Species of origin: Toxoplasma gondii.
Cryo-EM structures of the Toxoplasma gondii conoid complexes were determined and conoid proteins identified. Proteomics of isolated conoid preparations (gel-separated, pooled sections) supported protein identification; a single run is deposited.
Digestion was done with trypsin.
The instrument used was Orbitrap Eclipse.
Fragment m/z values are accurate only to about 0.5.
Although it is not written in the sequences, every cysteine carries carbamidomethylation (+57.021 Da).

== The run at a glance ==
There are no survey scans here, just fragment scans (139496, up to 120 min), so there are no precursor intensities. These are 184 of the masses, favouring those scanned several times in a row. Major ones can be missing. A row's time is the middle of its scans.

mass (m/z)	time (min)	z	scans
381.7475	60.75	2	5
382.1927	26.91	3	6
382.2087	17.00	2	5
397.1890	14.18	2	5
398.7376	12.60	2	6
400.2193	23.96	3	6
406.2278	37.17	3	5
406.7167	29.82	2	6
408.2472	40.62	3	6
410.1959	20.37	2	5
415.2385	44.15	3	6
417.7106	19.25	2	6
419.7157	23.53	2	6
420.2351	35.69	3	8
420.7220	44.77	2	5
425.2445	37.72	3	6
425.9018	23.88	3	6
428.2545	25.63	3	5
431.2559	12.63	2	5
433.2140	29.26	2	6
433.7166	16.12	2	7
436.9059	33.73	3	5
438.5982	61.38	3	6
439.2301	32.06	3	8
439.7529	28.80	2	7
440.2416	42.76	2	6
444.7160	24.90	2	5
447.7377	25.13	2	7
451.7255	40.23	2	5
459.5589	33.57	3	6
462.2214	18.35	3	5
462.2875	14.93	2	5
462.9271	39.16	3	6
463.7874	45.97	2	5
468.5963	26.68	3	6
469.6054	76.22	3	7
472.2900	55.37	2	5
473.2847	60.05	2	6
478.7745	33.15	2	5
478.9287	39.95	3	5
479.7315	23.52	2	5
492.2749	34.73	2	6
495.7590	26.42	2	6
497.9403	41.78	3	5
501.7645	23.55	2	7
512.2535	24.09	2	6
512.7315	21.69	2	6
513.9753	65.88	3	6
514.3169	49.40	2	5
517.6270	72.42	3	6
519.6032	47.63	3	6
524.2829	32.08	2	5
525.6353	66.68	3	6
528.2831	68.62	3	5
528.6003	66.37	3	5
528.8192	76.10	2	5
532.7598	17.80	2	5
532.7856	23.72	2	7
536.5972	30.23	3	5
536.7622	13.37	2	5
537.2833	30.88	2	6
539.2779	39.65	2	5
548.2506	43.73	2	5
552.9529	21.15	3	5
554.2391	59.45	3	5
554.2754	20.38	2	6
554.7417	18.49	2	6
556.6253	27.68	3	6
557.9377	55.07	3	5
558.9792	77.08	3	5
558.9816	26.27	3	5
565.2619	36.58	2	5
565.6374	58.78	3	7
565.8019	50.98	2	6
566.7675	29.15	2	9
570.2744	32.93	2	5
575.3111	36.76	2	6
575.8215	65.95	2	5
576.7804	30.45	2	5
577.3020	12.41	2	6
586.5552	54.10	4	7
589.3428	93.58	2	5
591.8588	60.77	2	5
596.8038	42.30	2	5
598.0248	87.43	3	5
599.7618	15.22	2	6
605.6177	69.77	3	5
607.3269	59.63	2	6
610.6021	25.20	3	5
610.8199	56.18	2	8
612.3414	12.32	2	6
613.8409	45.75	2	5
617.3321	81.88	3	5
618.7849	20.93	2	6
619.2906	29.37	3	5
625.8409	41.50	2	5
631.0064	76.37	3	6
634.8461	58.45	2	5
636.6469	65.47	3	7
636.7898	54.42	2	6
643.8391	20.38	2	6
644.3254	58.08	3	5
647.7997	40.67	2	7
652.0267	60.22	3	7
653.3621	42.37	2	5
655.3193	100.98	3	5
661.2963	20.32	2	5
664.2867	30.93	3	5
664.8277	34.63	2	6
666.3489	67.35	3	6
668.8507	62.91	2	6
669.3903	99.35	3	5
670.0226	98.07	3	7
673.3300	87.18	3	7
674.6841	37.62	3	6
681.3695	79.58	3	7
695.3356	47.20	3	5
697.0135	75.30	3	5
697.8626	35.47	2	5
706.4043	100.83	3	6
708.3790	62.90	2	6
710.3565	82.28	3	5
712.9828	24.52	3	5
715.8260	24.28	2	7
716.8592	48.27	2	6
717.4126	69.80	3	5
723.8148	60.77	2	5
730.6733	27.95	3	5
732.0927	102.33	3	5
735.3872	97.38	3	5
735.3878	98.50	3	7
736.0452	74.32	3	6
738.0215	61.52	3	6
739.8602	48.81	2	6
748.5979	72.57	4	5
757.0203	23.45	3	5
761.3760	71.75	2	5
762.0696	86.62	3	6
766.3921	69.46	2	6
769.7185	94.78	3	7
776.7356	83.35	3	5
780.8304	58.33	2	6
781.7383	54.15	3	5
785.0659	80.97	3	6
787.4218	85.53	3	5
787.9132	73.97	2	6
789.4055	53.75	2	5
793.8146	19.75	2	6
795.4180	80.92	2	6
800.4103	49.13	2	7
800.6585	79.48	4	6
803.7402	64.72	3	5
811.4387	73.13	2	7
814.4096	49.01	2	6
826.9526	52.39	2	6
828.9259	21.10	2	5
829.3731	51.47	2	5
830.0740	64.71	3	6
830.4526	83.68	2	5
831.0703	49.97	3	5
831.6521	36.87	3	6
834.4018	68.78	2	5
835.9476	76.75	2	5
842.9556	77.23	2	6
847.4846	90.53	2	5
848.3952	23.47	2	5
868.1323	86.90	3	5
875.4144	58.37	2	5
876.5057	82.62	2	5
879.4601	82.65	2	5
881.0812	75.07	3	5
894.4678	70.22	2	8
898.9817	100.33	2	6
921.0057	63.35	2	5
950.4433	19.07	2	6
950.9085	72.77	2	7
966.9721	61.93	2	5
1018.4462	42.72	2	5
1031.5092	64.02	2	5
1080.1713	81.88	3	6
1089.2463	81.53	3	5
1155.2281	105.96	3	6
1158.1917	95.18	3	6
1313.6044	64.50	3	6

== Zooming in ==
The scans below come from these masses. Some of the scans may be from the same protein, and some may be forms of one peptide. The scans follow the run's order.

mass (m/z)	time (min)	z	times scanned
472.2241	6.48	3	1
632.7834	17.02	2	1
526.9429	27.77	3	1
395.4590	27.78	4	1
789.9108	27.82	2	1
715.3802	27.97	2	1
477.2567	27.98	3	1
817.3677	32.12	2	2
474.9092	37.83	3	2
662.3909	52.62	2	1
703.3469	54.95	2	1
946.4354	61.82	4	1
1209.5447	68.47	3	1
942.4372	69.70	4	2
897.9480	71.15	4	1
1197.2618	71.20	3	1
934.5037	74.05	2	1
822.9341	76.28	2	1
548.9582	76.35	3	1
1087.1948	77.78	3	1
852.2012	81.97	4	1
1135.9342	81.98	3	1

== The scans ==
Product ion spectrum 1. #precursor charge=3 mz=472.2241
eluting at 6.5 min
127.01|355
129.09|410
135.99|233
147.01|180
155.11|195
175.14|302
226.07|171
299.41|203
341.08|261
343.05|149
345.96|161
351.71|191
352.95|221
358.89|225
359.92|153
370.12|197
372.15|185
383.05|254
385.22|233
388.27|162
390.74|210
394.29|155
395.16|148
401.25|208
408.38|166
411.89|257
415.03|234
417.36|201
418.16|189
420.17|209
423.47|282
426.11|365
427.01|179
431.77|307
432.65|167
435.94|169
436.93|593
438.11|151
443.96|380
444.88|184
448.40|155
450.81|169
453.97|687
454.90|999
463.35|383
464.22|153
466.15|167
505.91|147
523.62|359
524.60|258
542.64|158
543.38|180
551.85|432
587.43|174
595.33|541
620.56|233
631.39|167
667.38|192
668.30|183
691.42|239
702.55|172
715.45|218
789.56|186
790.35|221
Identified fragments: y1 +R (175.14); y6 (691.42); y9++ +PQE (523.62); y10++ +G (551.85); b2 +GP (155.11); b3 +A (226.07); b5 +SG (370.12); b9++ (420.17); b10-H2O++ (454.90); a2 (127.01); b7 or y11++ (595.33)
Proposed peptide: GPASGPQEN(+0.98)SEKGR
Posterior probability: 55%
Alternatives: GPASGPQ(+0.98)ENSEKGR, probability 35%
The fragments leave the site open.
Source protein: Alveolin domain containing intermediate filament IMC9 (TGRH88_045790, A0A7J6JZN4)

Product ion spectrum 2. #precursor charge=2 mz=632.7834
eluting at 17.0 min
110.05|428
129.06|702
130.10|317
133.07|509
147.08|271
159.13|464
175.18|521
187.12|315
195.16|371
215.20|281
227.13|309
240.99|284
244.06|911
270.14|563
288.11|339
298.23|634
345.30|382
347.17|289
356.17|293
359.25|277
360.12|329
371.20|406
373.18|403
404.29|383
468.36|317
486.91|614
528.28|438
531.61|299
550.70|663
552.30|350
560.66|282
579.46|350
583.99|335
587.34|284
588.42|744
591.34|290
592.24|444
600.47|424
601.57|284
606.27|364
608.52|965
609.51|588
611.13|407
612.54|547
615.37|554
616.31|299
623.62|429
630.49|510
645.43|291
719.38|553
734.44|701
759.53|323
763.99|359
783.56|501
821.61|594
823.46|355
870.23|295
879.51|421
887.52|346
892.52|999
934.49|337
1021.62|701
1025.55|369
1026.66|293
Identified fragments: y1 +R (175.18); y3 +AT (347.17); y4 +G (404.29); y7 +GCL (734.44); y8 +S (821.61); y9 +A (892.52); y10 +E (1021.62); b2 +DQ (244.06); b3 +E (373.18); b6 +ASG (588.42); b2-NH3 (227.13); b3-NH3 (356.17); a3 (345.30); precursor-H2O++ (623.62)
Proposed peptide: DQEASGCLGATR
Posterior probability: 99%
Source protein: Alveolin domain containing intermediate filament IMC9 (TGRH88_045790, A0A7J6JZN4)

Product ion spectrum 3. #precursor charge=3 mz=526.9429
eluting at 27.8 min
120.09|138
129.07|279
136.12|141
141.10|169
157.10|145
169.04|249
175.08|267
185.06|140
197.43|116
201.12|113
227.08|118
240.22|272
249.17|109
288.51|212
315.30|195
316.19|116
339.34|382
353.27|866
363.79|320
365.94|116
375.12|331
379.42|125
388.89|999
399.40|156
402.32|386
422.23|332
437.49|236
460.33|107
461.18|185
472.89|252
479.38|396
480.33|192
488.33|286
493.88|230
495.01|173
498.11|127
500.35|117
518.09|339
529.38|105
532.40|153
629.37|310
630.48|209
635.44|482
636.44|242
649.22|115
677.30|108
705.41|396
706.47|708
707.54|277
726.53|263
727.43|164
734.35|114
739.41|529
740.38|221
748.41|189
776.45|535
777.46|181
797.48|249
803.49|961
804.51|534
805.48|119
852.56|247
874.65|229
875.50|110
Identified fragments: y1 +R (175.08); y3 +AE (375.12); y4 +L (488.33); y5 +F (635.44); y6 +A (706.47); y7 +P (803.49); y7++ (402.32); y8 +A (874.65); b3 +RQH (422.23); b4 +G (479.38); b4++ (240.22); b6 +PE (705.41); b6++ (353.27); b7 +A (776.45); b7++ (388.89); b8++ +P (437.49); b9++ +A (472.89); b12-H2O++ (629.37); a1 (129.07); imm(F) (120.09); y5 13C (636.44); y6 13C (707.54); b7 13C (777.46); y7 13C (804.51); y8 13C (875.50)
Proposed peptide: RQHGPEAPAFLAER
Posterior probability: 99%
Source protein: Alveolin domain containing intermediate filament IMC9 (TGRH88_045790, A0A7J6JZN4)

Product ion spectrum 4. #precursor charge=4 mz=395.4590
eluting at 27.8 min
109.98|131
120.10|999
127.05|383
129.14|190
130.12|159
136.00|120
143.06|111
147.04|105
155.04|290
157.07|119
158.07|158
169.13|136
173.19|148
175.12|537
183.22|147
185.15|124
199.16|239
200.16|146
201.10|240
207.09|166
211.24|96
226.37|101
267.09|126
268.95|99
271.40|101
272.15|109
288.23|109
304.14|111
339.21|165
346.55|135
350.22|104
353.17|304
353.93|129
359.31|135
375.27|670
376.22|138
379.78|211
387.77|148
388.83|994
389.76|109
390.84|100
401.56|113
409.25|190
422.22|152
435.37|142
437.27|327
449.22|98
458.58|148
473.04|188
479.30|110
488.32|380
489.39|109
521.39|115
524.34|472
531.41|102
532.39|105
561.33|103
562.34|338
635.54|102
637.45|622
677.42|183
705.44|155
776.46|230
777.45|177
Same neutral mass as scan 3, in a different charge state and at about the same time. Shared peaks include scan 3's b7, b7++, b8++, b9++, y1, y3, y4 and y5.
Identified fragments: y1 +R (175.12); y2 +E (304.14); y3 +A (375.27); y4 +L (488.32); y5 +F (635.54); b3 +RQH (422.22); b4 +G (479.30); b6 +PE (705.44); b6++ (353.17); b7 +A (776.46); b7++ (388.83); b8++ +P (437.27); b9++ +A (473.04); a1 (129.14); imm(H) (109.98); imm(F) (120.10); y3 13C (376.22); y4 13C (489.39)
Proposed peptide: RQHGPEAPAFLAER
Posterior probability: 99%
Source protein: Alveolin domain containing intermediate filament IMC9 (TGRH88_045790, A0A7J6JZN4)

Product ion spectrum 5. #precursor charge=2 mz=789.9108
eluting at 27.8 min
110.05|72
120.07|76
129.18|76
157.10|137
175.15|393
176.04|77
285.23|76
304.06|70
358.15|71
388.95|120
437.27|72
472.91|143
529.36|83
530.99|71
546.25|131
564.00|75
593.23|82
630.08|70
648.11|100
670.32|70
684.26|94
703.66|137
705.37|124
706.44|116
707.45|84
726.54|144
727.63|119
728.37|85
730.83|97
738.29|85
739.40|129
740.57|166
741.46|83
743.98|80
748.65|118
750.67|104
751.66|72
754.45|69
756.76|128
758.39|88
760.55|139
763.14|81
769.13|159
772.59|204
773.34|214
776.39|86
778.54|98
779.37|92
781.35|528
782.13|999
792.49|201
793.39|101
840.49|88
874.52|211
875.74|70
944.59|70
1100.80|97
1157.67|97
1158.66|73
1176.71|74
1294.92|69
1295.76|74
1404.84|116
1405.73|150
Same neutral mass as scan 4, in a different charge state and at about the same time. The peaks in common include scan 4's b6, b7, b7++, b8++, b9++, y1 and y2.
Identified fragments: y1 +R (175.15); y2 +E (304.06); y6 (706.44); y8 +AP (874.52); y11 +GPE (1157.67); y12++ +H (648.11); b2 +RQ (285.23); b6 (705.37); b7 +A (776.39); b7++ (388.95); b8++ +P (437.27); b9 +A (944.59); b9++ (472.91); y1-H2O (157.10); y3-NH3 (358.15); y13-NH3 (1405.73); b7-H2O (758.39); a1 (129.18); a11 (1176.71); precursor-H2O++ (781.35); imm(H) (110.05); imm(F) (120.07); y11 13C (1158.66)
Proposed peptide: RQHGPEAPAFLAER
Posterior probability: 99%
Source protein: Alveolin domain containing intermediate filament IMC9 (TGRH88_045790, A0A7J6JZN4)

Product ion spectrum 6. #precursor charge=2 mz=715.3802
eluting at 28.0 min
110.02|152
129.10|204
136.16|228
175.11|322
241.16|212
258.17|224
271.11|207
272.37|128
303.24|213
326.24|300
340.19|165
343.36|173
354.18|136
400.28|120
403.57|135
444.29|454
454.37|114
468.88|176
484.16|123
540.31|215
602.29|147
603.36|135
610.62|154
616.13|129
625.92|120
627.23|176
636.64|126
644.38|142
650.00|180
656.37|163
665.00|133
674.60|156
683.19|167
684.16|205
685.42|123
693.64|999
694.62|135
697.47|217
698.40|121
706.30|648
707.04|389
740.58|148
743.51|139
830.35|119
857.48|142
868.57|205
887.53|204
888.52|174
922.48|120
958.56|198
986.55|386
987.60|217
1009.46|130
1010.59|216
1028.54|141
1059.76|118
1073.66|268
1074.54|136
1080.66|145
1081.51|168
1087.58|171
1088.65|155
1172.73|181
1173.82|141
Identified fragments: y1 +R (175.11); y3 +PA (343.36); y4 +T (444.29); y6 +AE (644.38); y7 +V (743.51); y8 +S (830.35); y9 +G (887.53); y10 +W (1073.66); y11 +V (1172.73); y12++ +R (665.00); b2 +TR (258.17); b8 (857.48); b9 +E (986.55); b10 +T (1087.58); y3-NH3 (326.24); b2-NH3 (241.16); b3-NH3 (340.19); a9 (958.56); precursor-H2O++ (706.30); b9 13C (987.60); y10 13C (1074.54); y11 13C (1173.82)
Proposed peptide: TRVWGSVAETPAR
Posterior probability: 99%
Source protein: Alveolin domain containing intermediate filament IMC9 (TGRH88_045790, A0A7J6JZN4)

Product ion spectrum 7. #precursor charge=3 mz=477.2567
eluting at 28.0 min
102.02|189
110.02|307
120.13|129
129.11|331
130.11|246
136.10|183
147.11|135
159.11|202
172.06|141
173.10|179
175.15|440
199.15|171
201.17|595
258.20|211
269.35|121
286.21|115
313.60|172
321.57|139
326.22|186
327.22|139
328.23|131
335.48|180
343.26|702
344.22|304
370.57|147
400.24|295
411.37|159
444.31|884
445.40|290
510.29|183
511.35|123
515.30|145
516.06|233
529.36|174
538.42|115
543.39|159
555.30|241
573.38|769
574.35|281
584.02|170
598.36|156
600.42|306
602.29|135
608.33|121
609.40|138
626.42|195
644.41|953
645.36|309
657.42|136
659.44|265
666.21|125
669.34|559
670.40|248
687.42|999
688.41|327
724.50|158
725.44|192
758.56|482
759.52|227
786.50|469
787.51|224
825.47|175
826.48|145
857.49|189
Same neutral mass as scan 6, in a different charge state and at about the same time. The peaks in common include that scan's b2, b8, y1, y3, y4 and y6.
Identified fragments: y1 +R (175.15); y3 +PA (343.26); y4 +T (444.31); y5 +E (573.38); y6 +A (644.41); b2 +TR (258.20); b4 +VW (543.39); b5 +G (600.42); b6 +S (687.42); b7 +V (786.50); b8 +A (857.49); y3-NH3 (326.22); y5-H2O (555.30); b11-H2O++ (584.02); imm(W) (159.11); y4 13C (445.40); y5 13C (574.35); y6 13C (645.36); b6 13C (688.41); b7 13C (787.51)
Proposed peptide: TRVWGSVAETPAR
Posterior probability: 99%
Source protein: Alveolin domain containing intermediate filament IMC9 (TGRH88_045790, A0A7J6JZN4)

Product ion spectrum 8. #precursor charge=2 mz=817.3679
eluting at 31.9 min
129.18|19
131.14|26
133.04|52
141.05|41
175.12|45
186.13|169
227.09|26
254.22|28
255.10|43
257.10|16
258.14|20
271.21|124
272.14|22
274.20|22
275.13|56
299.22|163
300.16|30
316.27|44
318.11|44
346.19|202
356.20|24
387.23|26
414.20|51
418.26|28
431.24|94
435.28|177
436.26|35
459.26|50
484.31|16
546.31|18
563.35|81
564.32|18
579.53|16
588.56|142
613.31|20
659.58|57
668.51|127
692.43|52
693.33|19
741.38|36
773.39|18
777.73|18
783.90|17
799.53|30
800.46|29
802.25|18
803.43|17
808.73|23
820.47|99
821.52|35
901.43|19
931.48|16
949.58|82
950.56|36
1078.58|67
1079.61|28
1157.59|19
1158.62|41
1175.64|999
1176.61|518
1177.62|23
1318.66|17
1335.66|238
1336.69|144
Identified fragments: y1 +R (175.12); y3 +PY (435.28); y4 +Q (563.35); y5 +E (692.43); y6 +Q (820.47); y7 +E (949.58); y8 +E (1078.58); y9 +P (1175.64); y9++ (588.56); y10 +C (1335.66); y10++ (668.51); b3 +GGA (186.13); b4 +L (299.22); b5 +C (459.26); y3-NH3 (418.26); y7-H2O (931.48); y9-H2O (1157.59); y9-NH3 (1158.62); a4 (271.21); a5 (431.24); y3 13C (436.26); y4 13C (564.32); y5 13C (693.33); y6 13C (821.52); y7 13C (950.56); y8 13C (1079.61); y9 13C (1176.61); y10 13C (1336.69)
Proposed peptide: GGALCPEEQEQPYR
Posterior probability: 98%
Source protein: Alveolin domain containing intermediate filament IMC9 (TGRH88_045790, A0A7J6JZN4)

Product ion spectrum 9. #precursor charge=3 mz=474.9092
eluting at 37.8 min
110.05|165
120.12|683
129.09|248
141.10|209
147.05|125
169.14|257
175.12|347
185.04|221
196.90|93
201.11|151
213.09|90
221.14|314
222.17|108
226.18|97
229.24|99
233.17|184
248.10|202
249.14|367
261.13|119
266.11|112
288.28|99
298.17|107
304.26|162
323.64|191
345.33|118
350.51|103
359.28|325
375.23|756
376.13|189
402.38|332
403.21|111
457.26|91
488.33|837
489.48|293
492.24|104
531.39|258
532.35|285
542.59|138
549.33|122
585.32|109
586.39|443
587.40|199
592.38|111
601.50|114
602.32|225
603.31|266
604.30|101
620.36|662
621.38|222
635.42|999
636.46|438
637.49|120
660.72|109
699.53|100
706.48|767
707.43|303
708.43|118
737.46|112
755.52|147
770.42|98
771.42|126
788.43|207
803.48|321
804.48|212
Compared with scan 3, the neutral mass is about 156.10 Da lighter. Shared peaks include that scan's y1, y3, y4, y5, y6, y7 and y7++. Moved by the same mass, divided by the ion's charge: scan 3's b3 to 266.11 (b2 here), b6 to 549.33 (b5 here), b7 to 620.36 (b6 here), b8++ to 359.28 (b7++ here).
Identified fragments: y1 +R (175.12); y2 +E (304.26); y3 +A (375.23); y4 +L (488.33); y5 +F (635.42); y6 +A (706.48); y7 +P (803.48); y7++ (402.38); b2 +QH (266.11); b5 +GPE (549.33); b6 +A (620.36); b7++ +P (359.28); b8 +A (788.43); b2-H2O (248.10); b2-NH3 (249.14); b6-H2O (602.32); b8-H2O (770.42); imm(H) (110.05); imm(F) (120.12); y3 13C (376.13); y4 13C (489.48); b6 13C (621.38); y5 13C (636.46); y6 13C (707.43); y7 13C (804.48)
Proposed peptide: QHGPEAPAFLAER
Posterior probability: 99%
Source protein: Alveolin domain containing intermediate filament IMC9 (TGRH88_045790, A0A7J6JZN4)

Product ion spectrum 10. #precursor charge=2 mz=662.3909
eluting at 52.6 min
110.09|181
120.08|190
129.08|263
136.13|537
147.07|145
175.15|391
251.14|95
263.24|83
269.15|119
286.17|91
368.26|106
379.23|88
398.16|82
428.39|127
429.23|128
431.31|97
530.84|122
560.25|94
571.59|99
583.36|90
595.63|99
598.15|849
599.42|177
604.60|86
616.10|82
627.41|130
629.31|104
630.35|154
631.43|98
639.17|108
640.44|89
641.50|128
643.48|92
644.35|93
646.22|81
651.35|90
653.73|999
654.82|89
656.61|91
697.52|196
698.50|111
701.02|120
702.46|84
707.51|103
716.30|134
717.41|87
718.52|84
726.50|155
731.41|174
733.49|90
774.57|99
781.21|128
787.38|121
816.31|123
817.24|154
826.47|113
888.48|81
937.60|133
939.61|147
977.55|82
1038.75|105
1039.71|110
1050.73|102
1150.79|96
Identified fragments: y1 +R (175.15); y6 (697.52); y7 +E (826.47); y8 +L (939.61); y9 +V (1038.75); y10++ +R (598.15); b2 +ER (286.17); b5 +VLE (627.41); b6 +V (726.50); b8 +PN (937.60); b9 +I (1050.73); b2-NH3 (269.15); b3-NH3 (368.26); a5 (599.42); precursor-H2O++ (653.73); y6 13C (698.50)
Proposed peptide: ERVLEVPNIVR
Posterior probability: 99%
Source protein: Alveolin domain containing intermediate filament IMC9 (TGRH88_045790, A0A7J6JZN4)

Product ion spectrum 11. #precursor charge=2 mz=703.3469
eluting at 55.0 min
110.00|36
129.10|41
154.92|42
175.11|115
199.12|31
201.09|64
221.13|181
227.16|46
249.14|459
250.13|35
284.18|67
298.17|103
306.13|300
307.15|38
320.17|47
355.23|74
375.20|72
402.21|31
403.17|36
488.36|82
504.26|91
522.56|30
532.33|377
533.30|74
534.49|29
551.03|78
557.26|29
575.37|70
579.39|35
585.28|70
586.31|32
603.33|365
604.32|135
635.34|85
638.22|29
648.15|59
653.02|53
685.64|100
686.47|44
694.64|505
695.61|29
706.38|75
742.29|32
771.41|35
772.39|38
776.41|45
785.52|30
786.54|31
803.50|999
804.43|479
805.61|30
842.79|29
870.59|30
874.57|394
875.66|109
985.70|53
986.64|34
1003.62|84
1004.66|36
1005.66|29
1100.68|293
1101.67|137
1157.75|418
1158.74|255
Against scan 9, this peptide measures about 17.03 Da lighter. Recurring here: scan 9's y1, y4, y5, y6 and y7. Moved by the same mass: scan 9's b2 to 249.14, b5 to 532.33, b6 to 603.33, b8 to 771.41.
Identified fragments: y1 +R (175.11); y4 +LAE (488.36); y5 +F (635.34); y6 +A (706.38); y7 +P (803.50); y8 +A (874.57); y9 +E (1003.62); y10 +P (1100.68); y10++ (551.03); y11 +G (1157.75); y11++ (579.39); b2 +(-17.03)-QH (249.14); b3 +G (306.13); b4 +P (403.17); b5 +E (532.33); b6 +A (603.33); b8 +PA (771.41); y7-H2O (785.52); y7-NH3 (786.54); b6-H2O (585.28); a2 (221.13); a5 (504.26); a6 (575.37); precursor-H2O++ (694.64); imm(H) (110.00); b5 13C (533.30); b6 13C (604.32); y7 13C (804.43); y8 13C (875.66); y9 13C (1004.66); y10 13C (1101.67); y11 13C (1158.74)
Proposed peptide: (-17.03)-QHGPEAPAFLAER
Posterior probability: 99%
Source protein: Alveolin domain containing intermediate filament IMC9 (TGRH88_045790, A0A7J6JZN4)

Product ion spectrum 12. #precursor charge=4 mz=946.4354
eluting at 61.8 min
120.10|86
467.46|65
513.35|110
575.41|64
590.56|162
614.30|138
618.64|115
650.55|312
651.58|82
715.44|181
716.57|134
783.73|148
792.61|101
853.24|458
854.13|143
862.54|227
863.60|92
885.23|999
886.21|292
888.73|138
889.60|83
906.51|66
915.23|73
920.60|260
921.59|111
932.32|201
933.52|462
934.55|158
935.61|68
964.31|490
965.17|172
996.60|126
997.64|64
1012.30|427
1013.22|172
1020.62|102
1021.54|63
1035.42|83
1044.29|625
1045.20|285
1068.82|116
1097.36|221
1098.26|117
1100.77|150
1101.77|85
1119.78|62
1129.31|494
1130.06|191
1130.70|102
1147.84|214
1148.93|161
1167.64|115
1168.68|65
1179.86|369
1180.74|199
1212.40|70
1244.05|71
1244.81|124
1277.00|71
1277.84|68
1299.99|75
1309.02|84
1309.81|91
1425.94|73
Identified fragments: y9 (996.60); y11++ +M(+15.99)R (650.55); y15++ (885.23); y17++ +SA (964.31); y18++ +C (1044.29); y19++ +L (1100.77); y20++ +G (1129.31); y21++ +T (1179.86); y22++ +E (1244.05); y23++ +E (1309.02); b4 (513.35); b5 +T (614.30); b7 +TF (862.54); b8 +A (933.52); b8++ (467.46); b9 +S (1020.62); b10 +M(+15.99) (1167.64); b14++ (792.61); y6 or b6 (715.44); imm(F) (120.10); b7 13C (863.60); b8 13C (934.55); y9 13C (997.64); b9 13C (1021.54); b10 13C (1168.68)
Proposed peptide: RQEVTTFASM(+15.99)EETGLCSAPQEDM(+15.99)RPPSAPFQPR
Posterior probability: 99%
Source protein: Alveolin domain containing intermediate filament IMC9 (TGRH88_045790, A0A7J6JZN4)

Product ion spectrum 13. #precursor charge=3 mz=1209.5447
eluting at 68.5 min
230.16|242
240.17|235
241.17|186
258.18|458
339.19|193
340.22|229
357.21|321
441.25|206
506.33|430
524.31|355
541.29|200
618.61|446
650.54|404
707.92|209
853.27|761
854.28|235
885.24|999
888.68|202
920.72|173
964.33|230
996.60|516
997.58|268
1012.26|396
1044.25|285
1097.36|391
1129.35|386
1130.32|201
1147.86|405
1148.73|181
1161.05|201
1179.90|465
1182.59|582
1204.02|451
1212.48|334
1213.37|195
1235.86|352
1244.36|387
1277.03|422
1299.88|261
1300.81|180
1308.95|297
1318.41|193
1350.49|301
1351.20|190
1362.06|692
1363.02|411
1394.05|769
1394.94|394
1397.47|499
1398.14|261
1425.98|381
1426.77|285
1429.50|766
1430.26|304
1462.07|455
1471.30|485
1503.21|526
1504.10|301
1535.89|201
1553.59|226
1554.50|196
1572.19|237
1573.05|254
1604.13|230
Against scan 12, this peptide measures about 156.10 Da lighter. The peaks in common include scan 12's y9, y11++, y17++, y18++, y20++, y21++, y22++ and y23++. Shifted by that mass: scan 12's b4 to 357.21 (b3 here).
Identified fragments: y9 (996.60); y11++ +M(+15.99)R (650.54); y12++ +D (707.92); y16++ (920.72); y17++ +S (964.33); y18++ +C (1044.25); y20++ +GL (1129.35); y21++ +T (1179.90); y22++ +E (1244.36); y23++ +E (1308.95); y25++ +SM(+15.99) (1425.98); b2 +QE (258.18); b3 +V (357.21); b2-H2O (240.17); b3-H2O (339.19); b3-NH3 (340.22); b4-NH3 (441.25); b5-H2O (541.29); a2 (230.16); y15++ or b16-H2O++ (885.24); y11 or y23-H2O++ (1299.88); y9 13C (997.58)
Proposed peptide: QEVTTFASM(+15.99)EETGLCSAPQEDM(+15.99)RPPSAPFQPR
Posterior probability: 90%
Source protein: Alveolin domain containing intermediate filament IMC9 (TGRH88_045790, A0A7J6JZN4)

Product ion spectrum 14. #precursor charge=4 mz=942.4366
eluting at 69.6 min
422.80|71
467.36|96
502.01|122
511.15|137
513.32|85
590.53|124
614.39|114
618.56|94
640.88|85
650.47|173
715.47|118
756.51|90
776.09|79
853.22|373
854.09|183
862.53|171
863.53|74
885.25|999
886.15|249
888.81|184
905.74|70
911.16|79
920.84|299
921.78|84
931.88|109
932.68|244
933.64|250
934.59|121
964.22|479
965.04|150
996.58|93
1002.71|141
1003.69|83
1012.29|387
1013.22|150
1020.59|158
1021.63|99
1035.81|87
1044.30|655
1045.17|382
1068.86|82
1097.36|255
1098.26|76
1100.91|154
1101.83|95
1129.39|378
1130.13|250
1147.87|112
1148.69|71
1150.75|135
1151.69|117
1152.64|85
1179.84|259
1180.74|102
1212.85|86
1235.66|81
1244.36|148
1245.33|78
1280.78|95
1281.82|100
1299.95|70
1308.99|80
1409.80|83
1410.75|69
Against scan 12, this peptide measures about 16.00 Da lighter. Shared peaks include that scan's y15++, y17++, y18++, y19++, y20++, y21++, y22++ and y23++.
Identified fragments: y9 (996.58); y11++ +M(+15.99)R (650.47); y15++ (885.25); y17++ +SA (964.22); y18++ +C (1044.30); y19++ +L (1100.91); y20++ +G (1129.39); y21++ +T (1179.84); y22++ +E (1244.36); y23++ +E (1308.99); b4 (513.32); b5 +T (614.39); b7 +TF (862.53); b8 +A (933.64); b8++ (467.36); b9 +S (1020.59); b9++ (511.15); b11 +ME (1280.78); b11++ (640.88); b12 +E (1409.80); y6 or b6 (715.47); y16++ or b16++ (920.84); y27-H2O+++ or b27-H2O+++ (1012.29); b7 13C (863.53); b8 13C (934.59); b9 13C (1021.63); b12 13C (1410.75)
Proposed peptide: RQEVTTFASMEETGLCSAPQEDM(+15.99)RPPSAPFQPR
Posterior probability: 99%
Source protein: Alveolin domain containing intermediate filament IMC9 (TGRH88_045790, A0A7J6JZN4)

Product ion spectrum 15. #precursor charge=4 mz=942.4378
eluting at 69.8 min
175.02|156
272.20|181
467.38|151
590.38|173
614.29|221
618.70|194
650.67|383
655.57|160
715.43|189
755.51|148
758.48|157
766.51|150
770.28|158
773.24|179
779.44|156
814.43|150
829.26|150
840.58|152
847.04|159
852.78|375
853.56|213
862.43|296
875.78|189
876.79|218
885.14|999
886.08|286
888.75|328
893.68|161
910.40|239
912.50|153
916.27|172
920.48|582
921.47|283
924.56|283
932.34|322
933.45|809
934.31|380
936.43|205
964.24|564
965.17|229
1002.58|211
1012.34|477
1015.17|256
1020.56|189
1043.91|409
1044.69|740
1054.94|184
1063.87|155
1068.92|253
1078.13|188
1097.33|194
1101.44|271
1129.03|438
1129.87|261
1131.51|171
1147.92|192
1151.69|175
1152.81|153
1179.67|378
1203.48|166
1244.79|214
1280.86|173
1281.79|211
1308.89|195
Same precursor as scan 14 and at about the same time. Shared peaks include that scan's b8++, b9, y11++, y15++, y18++, y20++, y21++ and y23++.
Identified fragments: y1 +R (175.02); y2 +P (272.20); y11++ (650.67); y15++ (885.14); y16++ +A (920.48); y18++ +CS (1043.91); y20++ +GL (1129.03); y21++ +T (1179.67); y23++ +EE (1308.89); b5 (614.29); b7 +TF (862.43); b8 +A (933.45); b8++ (467.38); b9 +S (1020.56); b10 +M (1151.69); b24+++ (924.56); y6 or b6 (715.43); y17++ or b17++ (964.24); b8 13C (934.31)
Proposed peptide: RQEVTTFASMEETGLCSAPQEDM(+15.99)RPPSAPFQPR
Posterior probability: 99%
Source protein: Alveolin domain containing intermediate filament IMC9 (TGRH88_045790, A0A7J6JZN4)

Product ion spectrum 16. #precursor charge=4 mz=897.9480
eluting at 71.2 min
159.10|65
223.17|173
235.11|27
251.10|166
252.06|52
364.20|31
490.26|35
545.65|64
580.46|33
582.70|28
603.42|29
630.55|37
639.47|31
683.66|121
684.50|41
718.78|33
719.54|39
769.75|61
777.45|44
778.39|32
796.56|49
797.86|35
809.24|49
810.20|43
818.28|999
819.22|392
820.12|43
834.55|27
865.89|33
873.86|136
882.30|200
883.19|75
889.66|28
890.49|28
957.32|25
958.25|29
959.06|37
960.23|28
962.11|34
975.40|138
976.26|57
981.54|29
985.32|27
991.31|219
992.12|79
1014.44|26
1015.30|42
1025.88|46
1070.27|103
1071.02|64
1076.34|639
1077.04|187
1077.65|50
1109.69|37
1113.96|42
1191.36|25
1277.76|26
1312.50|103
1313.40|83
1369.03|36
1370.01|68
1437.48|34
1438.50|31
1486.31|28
Identified fragments: y12++ (683.66); y15++ +PTA (818.28); y16++ +Q (882.30); y17++ +W (975.40); y24++ (1312.50); y26++ +HL (1437.48); y27+++ +P (991.31); b2 +SY (251.10); b3 +I (364.20); b20++ (1077.04); y8-H2O (981.54); a2 (223.17); y30-H2O+++ or y30-NH3+++ (1070.27); imm(W) (159.10)
Proposed peptide: SYIPSAPHLGGENESTWQPTAPVAVQSPCVRPR
Posterior probability: 90%
Source protein: Alveolin domain containing intermediate filament IMC9 (TGRH88_045790, A0A7J6JZN4)

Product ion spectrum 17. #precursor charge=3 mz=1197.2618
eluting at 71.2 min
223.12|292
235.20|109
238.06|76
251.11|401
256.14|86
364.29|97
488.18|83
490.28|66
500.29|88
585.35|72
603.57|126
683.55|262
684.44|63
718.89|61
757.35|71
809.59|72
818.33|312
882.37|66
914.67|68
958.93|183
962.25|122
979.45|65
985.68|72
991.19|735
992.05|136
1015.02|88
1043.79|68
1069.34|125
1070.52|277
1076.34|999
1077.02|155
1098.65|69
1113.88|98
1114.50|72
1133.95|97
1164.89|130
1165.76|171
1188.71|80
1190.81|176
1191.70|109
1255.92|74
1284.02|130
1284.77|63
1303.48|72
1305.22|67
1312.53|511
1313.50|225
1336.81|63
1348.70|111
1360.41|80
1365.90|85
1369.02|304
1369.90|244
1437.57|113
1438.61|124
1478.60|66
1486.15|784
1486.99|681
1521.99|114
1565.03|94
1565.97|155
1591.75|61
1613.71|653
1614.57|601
Identified fragments: y8++ (500.29); y9 +V (1098.65); y10++ +A (585.35); y12 +PV (1365.90); y12++ (683.55); y13++ +A (718.89); y15++ +PT (818.33); y16++ +Q (882.37); y19++ +STW (1069.34); y20++ +E (1133.95); y21++ +N (1190.81); y23++ +GE (1284.02); y24++ +G (1312.53); y25++ +L (1369.02); y26++ +H (1437.57); y27++ +P (1486.15); y27+++ (991.19); y29++ +SA (1565.03); y29+++ (1043.79); y30++ +P (1613.71); y31+++ +I (1113.88); b2 +SY (251.11); b3 +I (364.29); b20++ (1077.02); y12-NH3 (1348.70); a2 (223.12)
Proposed peptide: SYIPSAPHLGGENESTWQPTAPVAVQSPCVRPR isolated at M+1
Posterior probability: 50%
Alternatives: SYIPSAPHLGGENESTWQ(+0.98)PTAPVAVQSPCVRPR, probability 30%; SYIPSAPHLGGEN(+0.98)ESTWQPTAPVAVQSPCVRPR, probability 15%
The 1 Da shift has two readings: isotope or deamidation.
Source protein: Alveolin domain containing intermediate filament IMC9 (TGRH88_045790, A0A7J6JZN4)

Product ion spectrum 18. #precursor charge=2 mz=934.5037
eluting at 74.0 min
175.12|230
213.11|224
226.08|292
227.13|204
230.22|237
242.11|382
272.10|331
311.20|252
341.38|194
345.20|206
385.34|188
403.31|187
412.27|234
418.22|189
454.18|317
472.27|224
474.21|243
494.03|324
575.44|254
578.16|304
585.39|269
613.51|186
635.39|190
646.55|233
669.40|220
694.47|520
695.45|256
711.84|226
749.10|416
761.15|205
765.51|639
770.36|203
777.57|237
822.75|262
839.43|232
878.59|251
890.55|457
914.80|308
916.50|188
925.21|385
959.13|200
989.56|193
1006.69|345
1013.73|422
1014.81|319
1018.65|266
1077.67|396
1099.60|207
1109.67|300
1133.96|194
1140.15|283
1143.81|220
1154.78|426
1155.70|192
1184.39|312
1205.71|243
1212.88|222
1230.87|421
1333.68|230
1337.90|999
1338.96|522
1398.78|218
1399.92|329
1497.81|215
Identified fragments: y1 +R (175.12); y2 +P (272.10); y4 +TV (472.27); y5 +I (585.39); y8 +ETV (914.80); y9 +V (1013.73); y12 +PQV (1337.90); y12++ (669.40); b2 +LQ (242.11); b10 (1184.39); b13 +VIT (1497.81); b3-NH3 (385.34); precursor-H2O++ (925.21); y9 13C (1014.81); y12 13C (1338.96)
Proposed peptide: LQCEPQVVETVITVPR
Posterior probability: 99%
Source protein: Alveolin domain containing intermediate filament IMC9 (TGRH88_045790, A0A7J6JZN4)

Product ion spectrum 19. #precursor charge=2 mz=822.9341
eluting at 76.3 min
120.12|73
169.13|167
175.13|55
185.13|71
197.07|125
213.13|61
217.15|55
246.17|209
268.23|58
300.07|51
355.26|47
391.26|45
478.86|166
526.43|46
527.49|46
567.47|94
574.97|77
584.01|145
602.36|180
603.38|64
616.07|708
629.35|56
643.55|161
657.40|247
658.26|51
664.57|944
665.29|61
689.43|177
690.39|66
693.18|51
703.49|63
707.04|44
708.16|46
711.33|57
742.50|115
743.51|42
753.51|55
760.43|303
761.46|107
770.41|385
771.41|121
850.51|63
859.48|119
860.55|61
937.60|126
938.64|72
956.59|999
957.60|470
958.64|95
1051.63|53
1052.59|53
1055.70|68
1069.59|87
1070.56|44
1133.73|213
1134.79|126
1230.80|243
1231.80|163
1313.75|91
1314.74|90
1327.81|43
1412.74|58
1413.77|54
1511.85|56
Identified fragments: y1 +R (175.13); y7 (703.49); y8 +F (850.51); y9 +S (937.60); y11 +PV (1133.73); y11++ (567.47); y12 +P (1230.80); y12++ (616.07); y13 +P (1327.81); y13++ (664.57); y6-NH3 (629.35); b2-H2O (213.13); b3-H2O (300.07); imm(F) (120.12); y9 13C (938.64); y11 13C (1134.79); y12 13C (1231.80)
Proposed peptide: ETSPPPVSFGSLSALR
Posterior probability: 90%
Source protein: Alveolin domain containing intermediate filament IMC9 (TGRH88_045790, A0A7J6JZN4)

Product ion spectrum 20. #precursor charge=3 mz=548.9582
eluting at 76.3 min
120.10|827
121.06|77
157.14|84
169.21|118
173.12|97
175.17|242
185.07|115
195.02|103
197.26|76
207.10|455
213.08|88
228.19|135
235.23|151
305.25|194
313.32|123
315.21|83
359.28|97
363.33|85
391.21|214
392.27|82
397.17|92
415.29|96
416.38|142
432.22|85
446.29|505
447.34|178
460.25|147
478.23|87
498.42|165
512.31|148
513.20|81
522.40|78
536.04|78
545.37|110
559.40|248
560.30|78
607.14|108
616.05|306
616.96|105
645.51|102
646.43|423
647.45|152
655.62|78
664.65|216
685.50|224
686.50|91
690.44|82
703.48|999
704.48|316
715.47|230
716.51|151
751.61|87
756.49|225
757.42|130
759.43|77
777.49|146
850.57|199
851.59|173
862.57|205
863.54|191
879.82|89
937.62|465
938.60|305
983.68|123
Same neutral mass as scan 19, in a different charge state and at about the same time. Recurring here: scan 19's y1, y7, y8, y9, y12++ and y13++.
Identified fragments: y1 +R (175.17); y3 +AL (359.28); y4 +S (446.29); y5 +L (559.40); y6 +S (646.43); y7 +G (703.48); y8 +F (850.57); y9 +S (937.62); y12++ +PPV (616.05); y13++ +P (664.65); b4 (415.29); b5 +P (512.31); y1-H2O (157.14); y13-H2O++ (655.62); b4-H2O (397.17); b7-H2O (690.44); imm(F) (120.10); y4 13C (447.34); y5 13C (560.30); y6 13C (647.45); y7 13C (704.48); y9 13C (938.60)
Proposed peptide: ETSPPPVSFGSLSALR
Posterior probability: 99%
Source protein: Alveolin domain containing intermediate filament IMC9 (TGRH88_045790, A0A7J6JZN4)

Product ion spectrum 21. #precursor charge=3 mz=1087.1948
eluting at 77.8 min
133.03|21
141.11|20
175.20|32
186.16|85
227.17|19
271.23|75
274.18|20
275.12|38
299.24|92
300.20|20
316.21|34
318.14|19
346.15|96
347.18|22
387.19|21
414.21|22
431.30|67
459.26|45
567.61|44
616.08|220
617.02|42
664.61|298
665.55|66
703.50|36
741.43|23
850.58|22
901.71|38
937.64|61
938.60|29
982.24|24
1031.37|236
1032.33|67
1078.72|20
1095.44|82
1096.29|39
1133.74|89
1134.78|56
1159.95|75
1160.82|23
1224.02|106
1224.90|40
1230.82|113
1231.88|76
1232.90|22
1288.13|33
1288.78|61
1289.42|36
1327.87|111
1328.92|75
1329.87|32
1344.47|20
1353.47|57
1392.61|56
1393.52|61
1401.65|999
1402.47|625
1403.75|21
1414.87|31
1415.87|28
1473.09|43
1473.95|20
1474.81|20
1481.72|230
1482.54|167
Against scan 19, the neutral mass is about 1614.71 Da heavier. Shared peaks include that scan's y8, y9, y11, y11++, y12, y12++, y13 and y13++.
Identified fragments: y1 +R (175.20); y7 (703.50); y8 +F (850.58); y9 +S (937.64); y11 +PV (1133.74); y11++ (567.61); y12 +P (1230.82); y12++ (616.08); y13 +P (1327.87); y13++ (664.61); y14 +S (1414.87); y19++ (1031.37); y20++ +Q (1095.44); y21++ +E (1159.95); y22++ +Q (1224.02); y25++ +PEE (1401.65); b3 +GGA (186.16); b4 +L (299.24); b5 +C (459.26); a5 (431.30); y9 13C (938.60); y11 13C (1134.78); y12 13C (1231.88); y13 13C (1328.92); y14 13C (1415.87)
Proposed peptide: GGALCPEEQEQPYRETSPPPVSFGSLSALR
Posterior probability: 99%
Source protein: Alveolin domain containing intermediate filament IMC9 (TGRH88_045790, A0A7J6JZN4)

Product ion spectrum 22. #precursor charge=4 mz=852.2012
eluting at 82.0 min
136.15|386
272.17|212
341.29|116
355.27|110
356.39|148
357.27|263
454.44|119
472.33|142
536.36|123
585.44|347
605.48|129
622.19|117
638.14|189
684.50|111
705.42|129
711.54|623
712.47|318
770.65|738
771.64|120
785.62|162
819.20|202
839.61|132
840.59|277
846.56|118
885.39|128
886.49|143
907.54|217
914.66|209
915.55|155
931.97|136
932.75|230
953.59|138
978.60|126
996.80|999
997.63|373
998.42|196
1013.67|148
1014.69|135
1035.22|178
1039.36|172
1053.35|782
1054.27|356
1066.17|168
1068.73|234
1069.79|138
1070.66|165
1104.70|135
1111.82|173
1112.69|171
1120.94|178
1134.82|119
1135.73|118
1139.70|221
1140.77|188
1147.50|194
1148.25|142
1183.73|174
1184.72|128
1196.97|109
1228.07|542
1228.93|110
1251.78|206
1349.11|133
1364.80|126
Identified fragments: y2 +PR (272.17); y4 +TV (472.33); y5 +I (585.44); y6 +V (684.50); y7 +T (785.62); y8 +E (914.66); y9 +V (1013.67); y19++ (1111.82); b8 (907.54); b9 +Y (1070.66); b10 +I (1183.73); b12++ +PE (705.42); b19++ (1147.50); b20++ +V (1196.97); b8++ or y4-H2O (454.44); imm(Y) (136.15); y8 13C (915.55); b10 13C (1184.72)
Proposed peptide: KYDSVSQVYIPEKLQCEPQVVETVITVPR isolated at M+1
Posterior probability: 90%
Source protein: Alveolin domain containing intermediate filament IMC9 (TGRH88_045790, A0A7J6JZN4)

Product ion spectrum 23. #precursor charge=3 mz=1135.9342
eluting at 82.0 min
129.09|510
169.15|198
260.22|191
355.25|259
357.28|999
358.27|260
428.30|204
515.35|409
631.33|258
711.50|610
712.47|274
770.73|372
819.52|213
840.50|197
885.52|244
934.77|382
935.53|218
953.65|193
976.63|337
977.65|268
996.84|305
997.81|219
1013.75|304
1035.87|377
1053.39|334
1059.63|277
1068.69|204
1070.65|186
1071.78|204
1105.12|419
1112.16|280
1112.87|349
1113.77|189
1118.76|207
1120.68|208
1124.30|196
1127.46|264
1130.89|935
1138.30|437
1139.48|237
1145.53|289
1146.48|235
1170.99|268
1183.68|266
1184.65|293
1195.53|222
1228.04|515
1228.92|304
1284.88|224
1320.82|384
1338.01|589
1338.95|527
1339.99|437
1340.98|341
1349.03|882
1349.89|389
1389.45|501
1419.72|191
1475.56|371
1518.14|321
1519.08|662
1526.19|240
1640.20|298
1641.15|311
Identified fragments: y9 (1013.75); y10 +V (1112.87); y12 +PQ (1338.01); y16++ (934.77); b9 (1070.65); b10 +I (1183.68); b26++ (1518.14); b19-H2O++ (1138.30); y10 13C (1113.77); y12 13C (1338.95)
Proposed peptide: KYDSVSQVYIPEKLQCEPQVVETVITVPR isolated at M+1
Posterior probability: 55%
Source protein: Alveolin domain containing intermediate filament IMC9 (TGRH88_045790, A0A7J6JZN4), if the peptide is right

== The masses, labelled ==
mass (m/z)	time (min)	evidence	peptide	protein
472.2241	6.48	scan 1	GPASGPQEN(+0.98)SEKGR (site uncertain)	Alveolin domain containing intermediate filament IMC9 (A0A7J6JZN4)
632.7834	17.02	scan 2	DQEASGCLGATR	Alveolin domain containing intermediate filament IMC9 (A0A7J6JZN4)
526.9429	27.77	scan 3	RQHGPEAPAFLAER	Alveolin domain containing intermediate filament IMC9 (A0A7J6JZN4)
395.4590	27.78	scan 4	RQHGPEAPAFLAER	Alveolin domain containing intermediate filament IMC9 (A0A7J6JZN4)
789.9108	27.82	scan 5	RQHGPEAPAFLAER	Alveolin domain containing intermediate filament IMC9 (A0A7J6JZN4)
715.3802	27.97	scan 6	TRVWGSVAETPAR	Alveolin domain containing intermediate filament IMC9 (A0A7J6JZN4)
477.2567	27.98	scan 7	TRVWGSVAETPAR	Alveolin domain containing intermediate filament IMC9 (A0A7J6JZN4)
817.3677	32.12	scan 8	GGALCPEEQEQPYR	Alveolin domain containing intermediate filament IMC9 (A0A7J6JZN4)
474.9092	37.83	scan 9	QHGPEAPAFLAER	Alveolin domain containing intermediate filament IMC9 (A0A7J6JZN4)
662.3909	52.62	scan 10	ERVLEVPNIVR	Alveolin domain containing intermediate filament IMC9 (A0A7J6JZN4)
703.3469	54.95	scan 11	(-17.03)-QHGPEAPAFLAER	Alveolin domain containing intermediate filament IMC9 (A0A7J6JZN4)
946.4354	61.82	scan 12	RQEVTTFASM(+15.99)EETGLCSAPQEDM(+15.99)RPPSAPFQPR	Alveolin domain containing intermediate filament IMC9 (A0A7J6JZN4)
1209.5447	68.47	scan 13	QEVTTFASM(+15.99)EETGLCSAPQEDM(+15.99)RPPSAPFQPR	Alveolin domain containing intermediate filament IMC9 (A0A7J6JZN4)
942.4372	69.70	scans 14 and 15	RQEVTTFASMEETGLCSAPQEDM(+15.99)RPPSAPFQPR	Alveolin domain containing intermediate filament IMC9 (A0A7J6JZN4)
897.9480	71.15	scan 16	SYIPSAPHLGGENESTWQPTAPVAVQSPCVRPR	Alveolin domain containing intermediate filament IMC9 (A0A7J6JZN4)
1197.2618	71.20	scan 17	SYIPSAPHLGGENESTWQPTAPVAVQSPCVRPR isolated at M+1 (uncertain)	Alveolin domain containing intermediate filament IMC9 (A0A7J6JZN4)
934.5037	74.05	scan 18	LQCEPQVVETVITVPR	Alveolin domain containing intermediate filament IMC9 (A0A7J6JZN4)
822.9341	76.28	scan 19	ETSPPPVSFGSLSALR	Alveolin domain containing intermediate filament IMC9 (A0A7J6JZN4)
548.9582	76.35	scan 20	ETSPPPVSFGSLSALR	Alveolin domain containing intermediate filament IMC9 (A0A7J6JZN4)
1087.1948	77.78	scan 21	GGALCPEEQEQPYRETSPPPVSFGSLSALR	Alveolin domain containing intermediate filament IMC9 (A0A7J6JZN4)
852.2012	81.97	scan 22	KYDSVSQVYIPEKLQCEPQVVETVITVPR isolated at M+1	Alveolin domain containing intermediate filament IMC9 (A0A7J6JZN4)
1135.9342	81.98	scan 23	KYDSVSQVYIPEKLQCEPQVVETVITVPR isolated at M+1 (uncertain)	Alveolin domain containing intermediate filament IMC9 (A0A7J6JZN4), if the peptide is right

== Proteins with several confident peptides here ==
- Scans 1, 2, 3, 4, 5, 6, 7, 8, 9, 10, 11, 12, 13, 14, 15, 16, 17, 18, 19, 20, 21 and 22: 14 peptides of Alveolin domain containing intermediate filament IMC9 (TGRH88_045790, A0A7J6JZN4). These scans cover residues 59-91, 174-200, 206-238, 244-273, 278-289, 307-320, 337-365 and 382-392 of its 756 residues. Scan 23 may belong here too.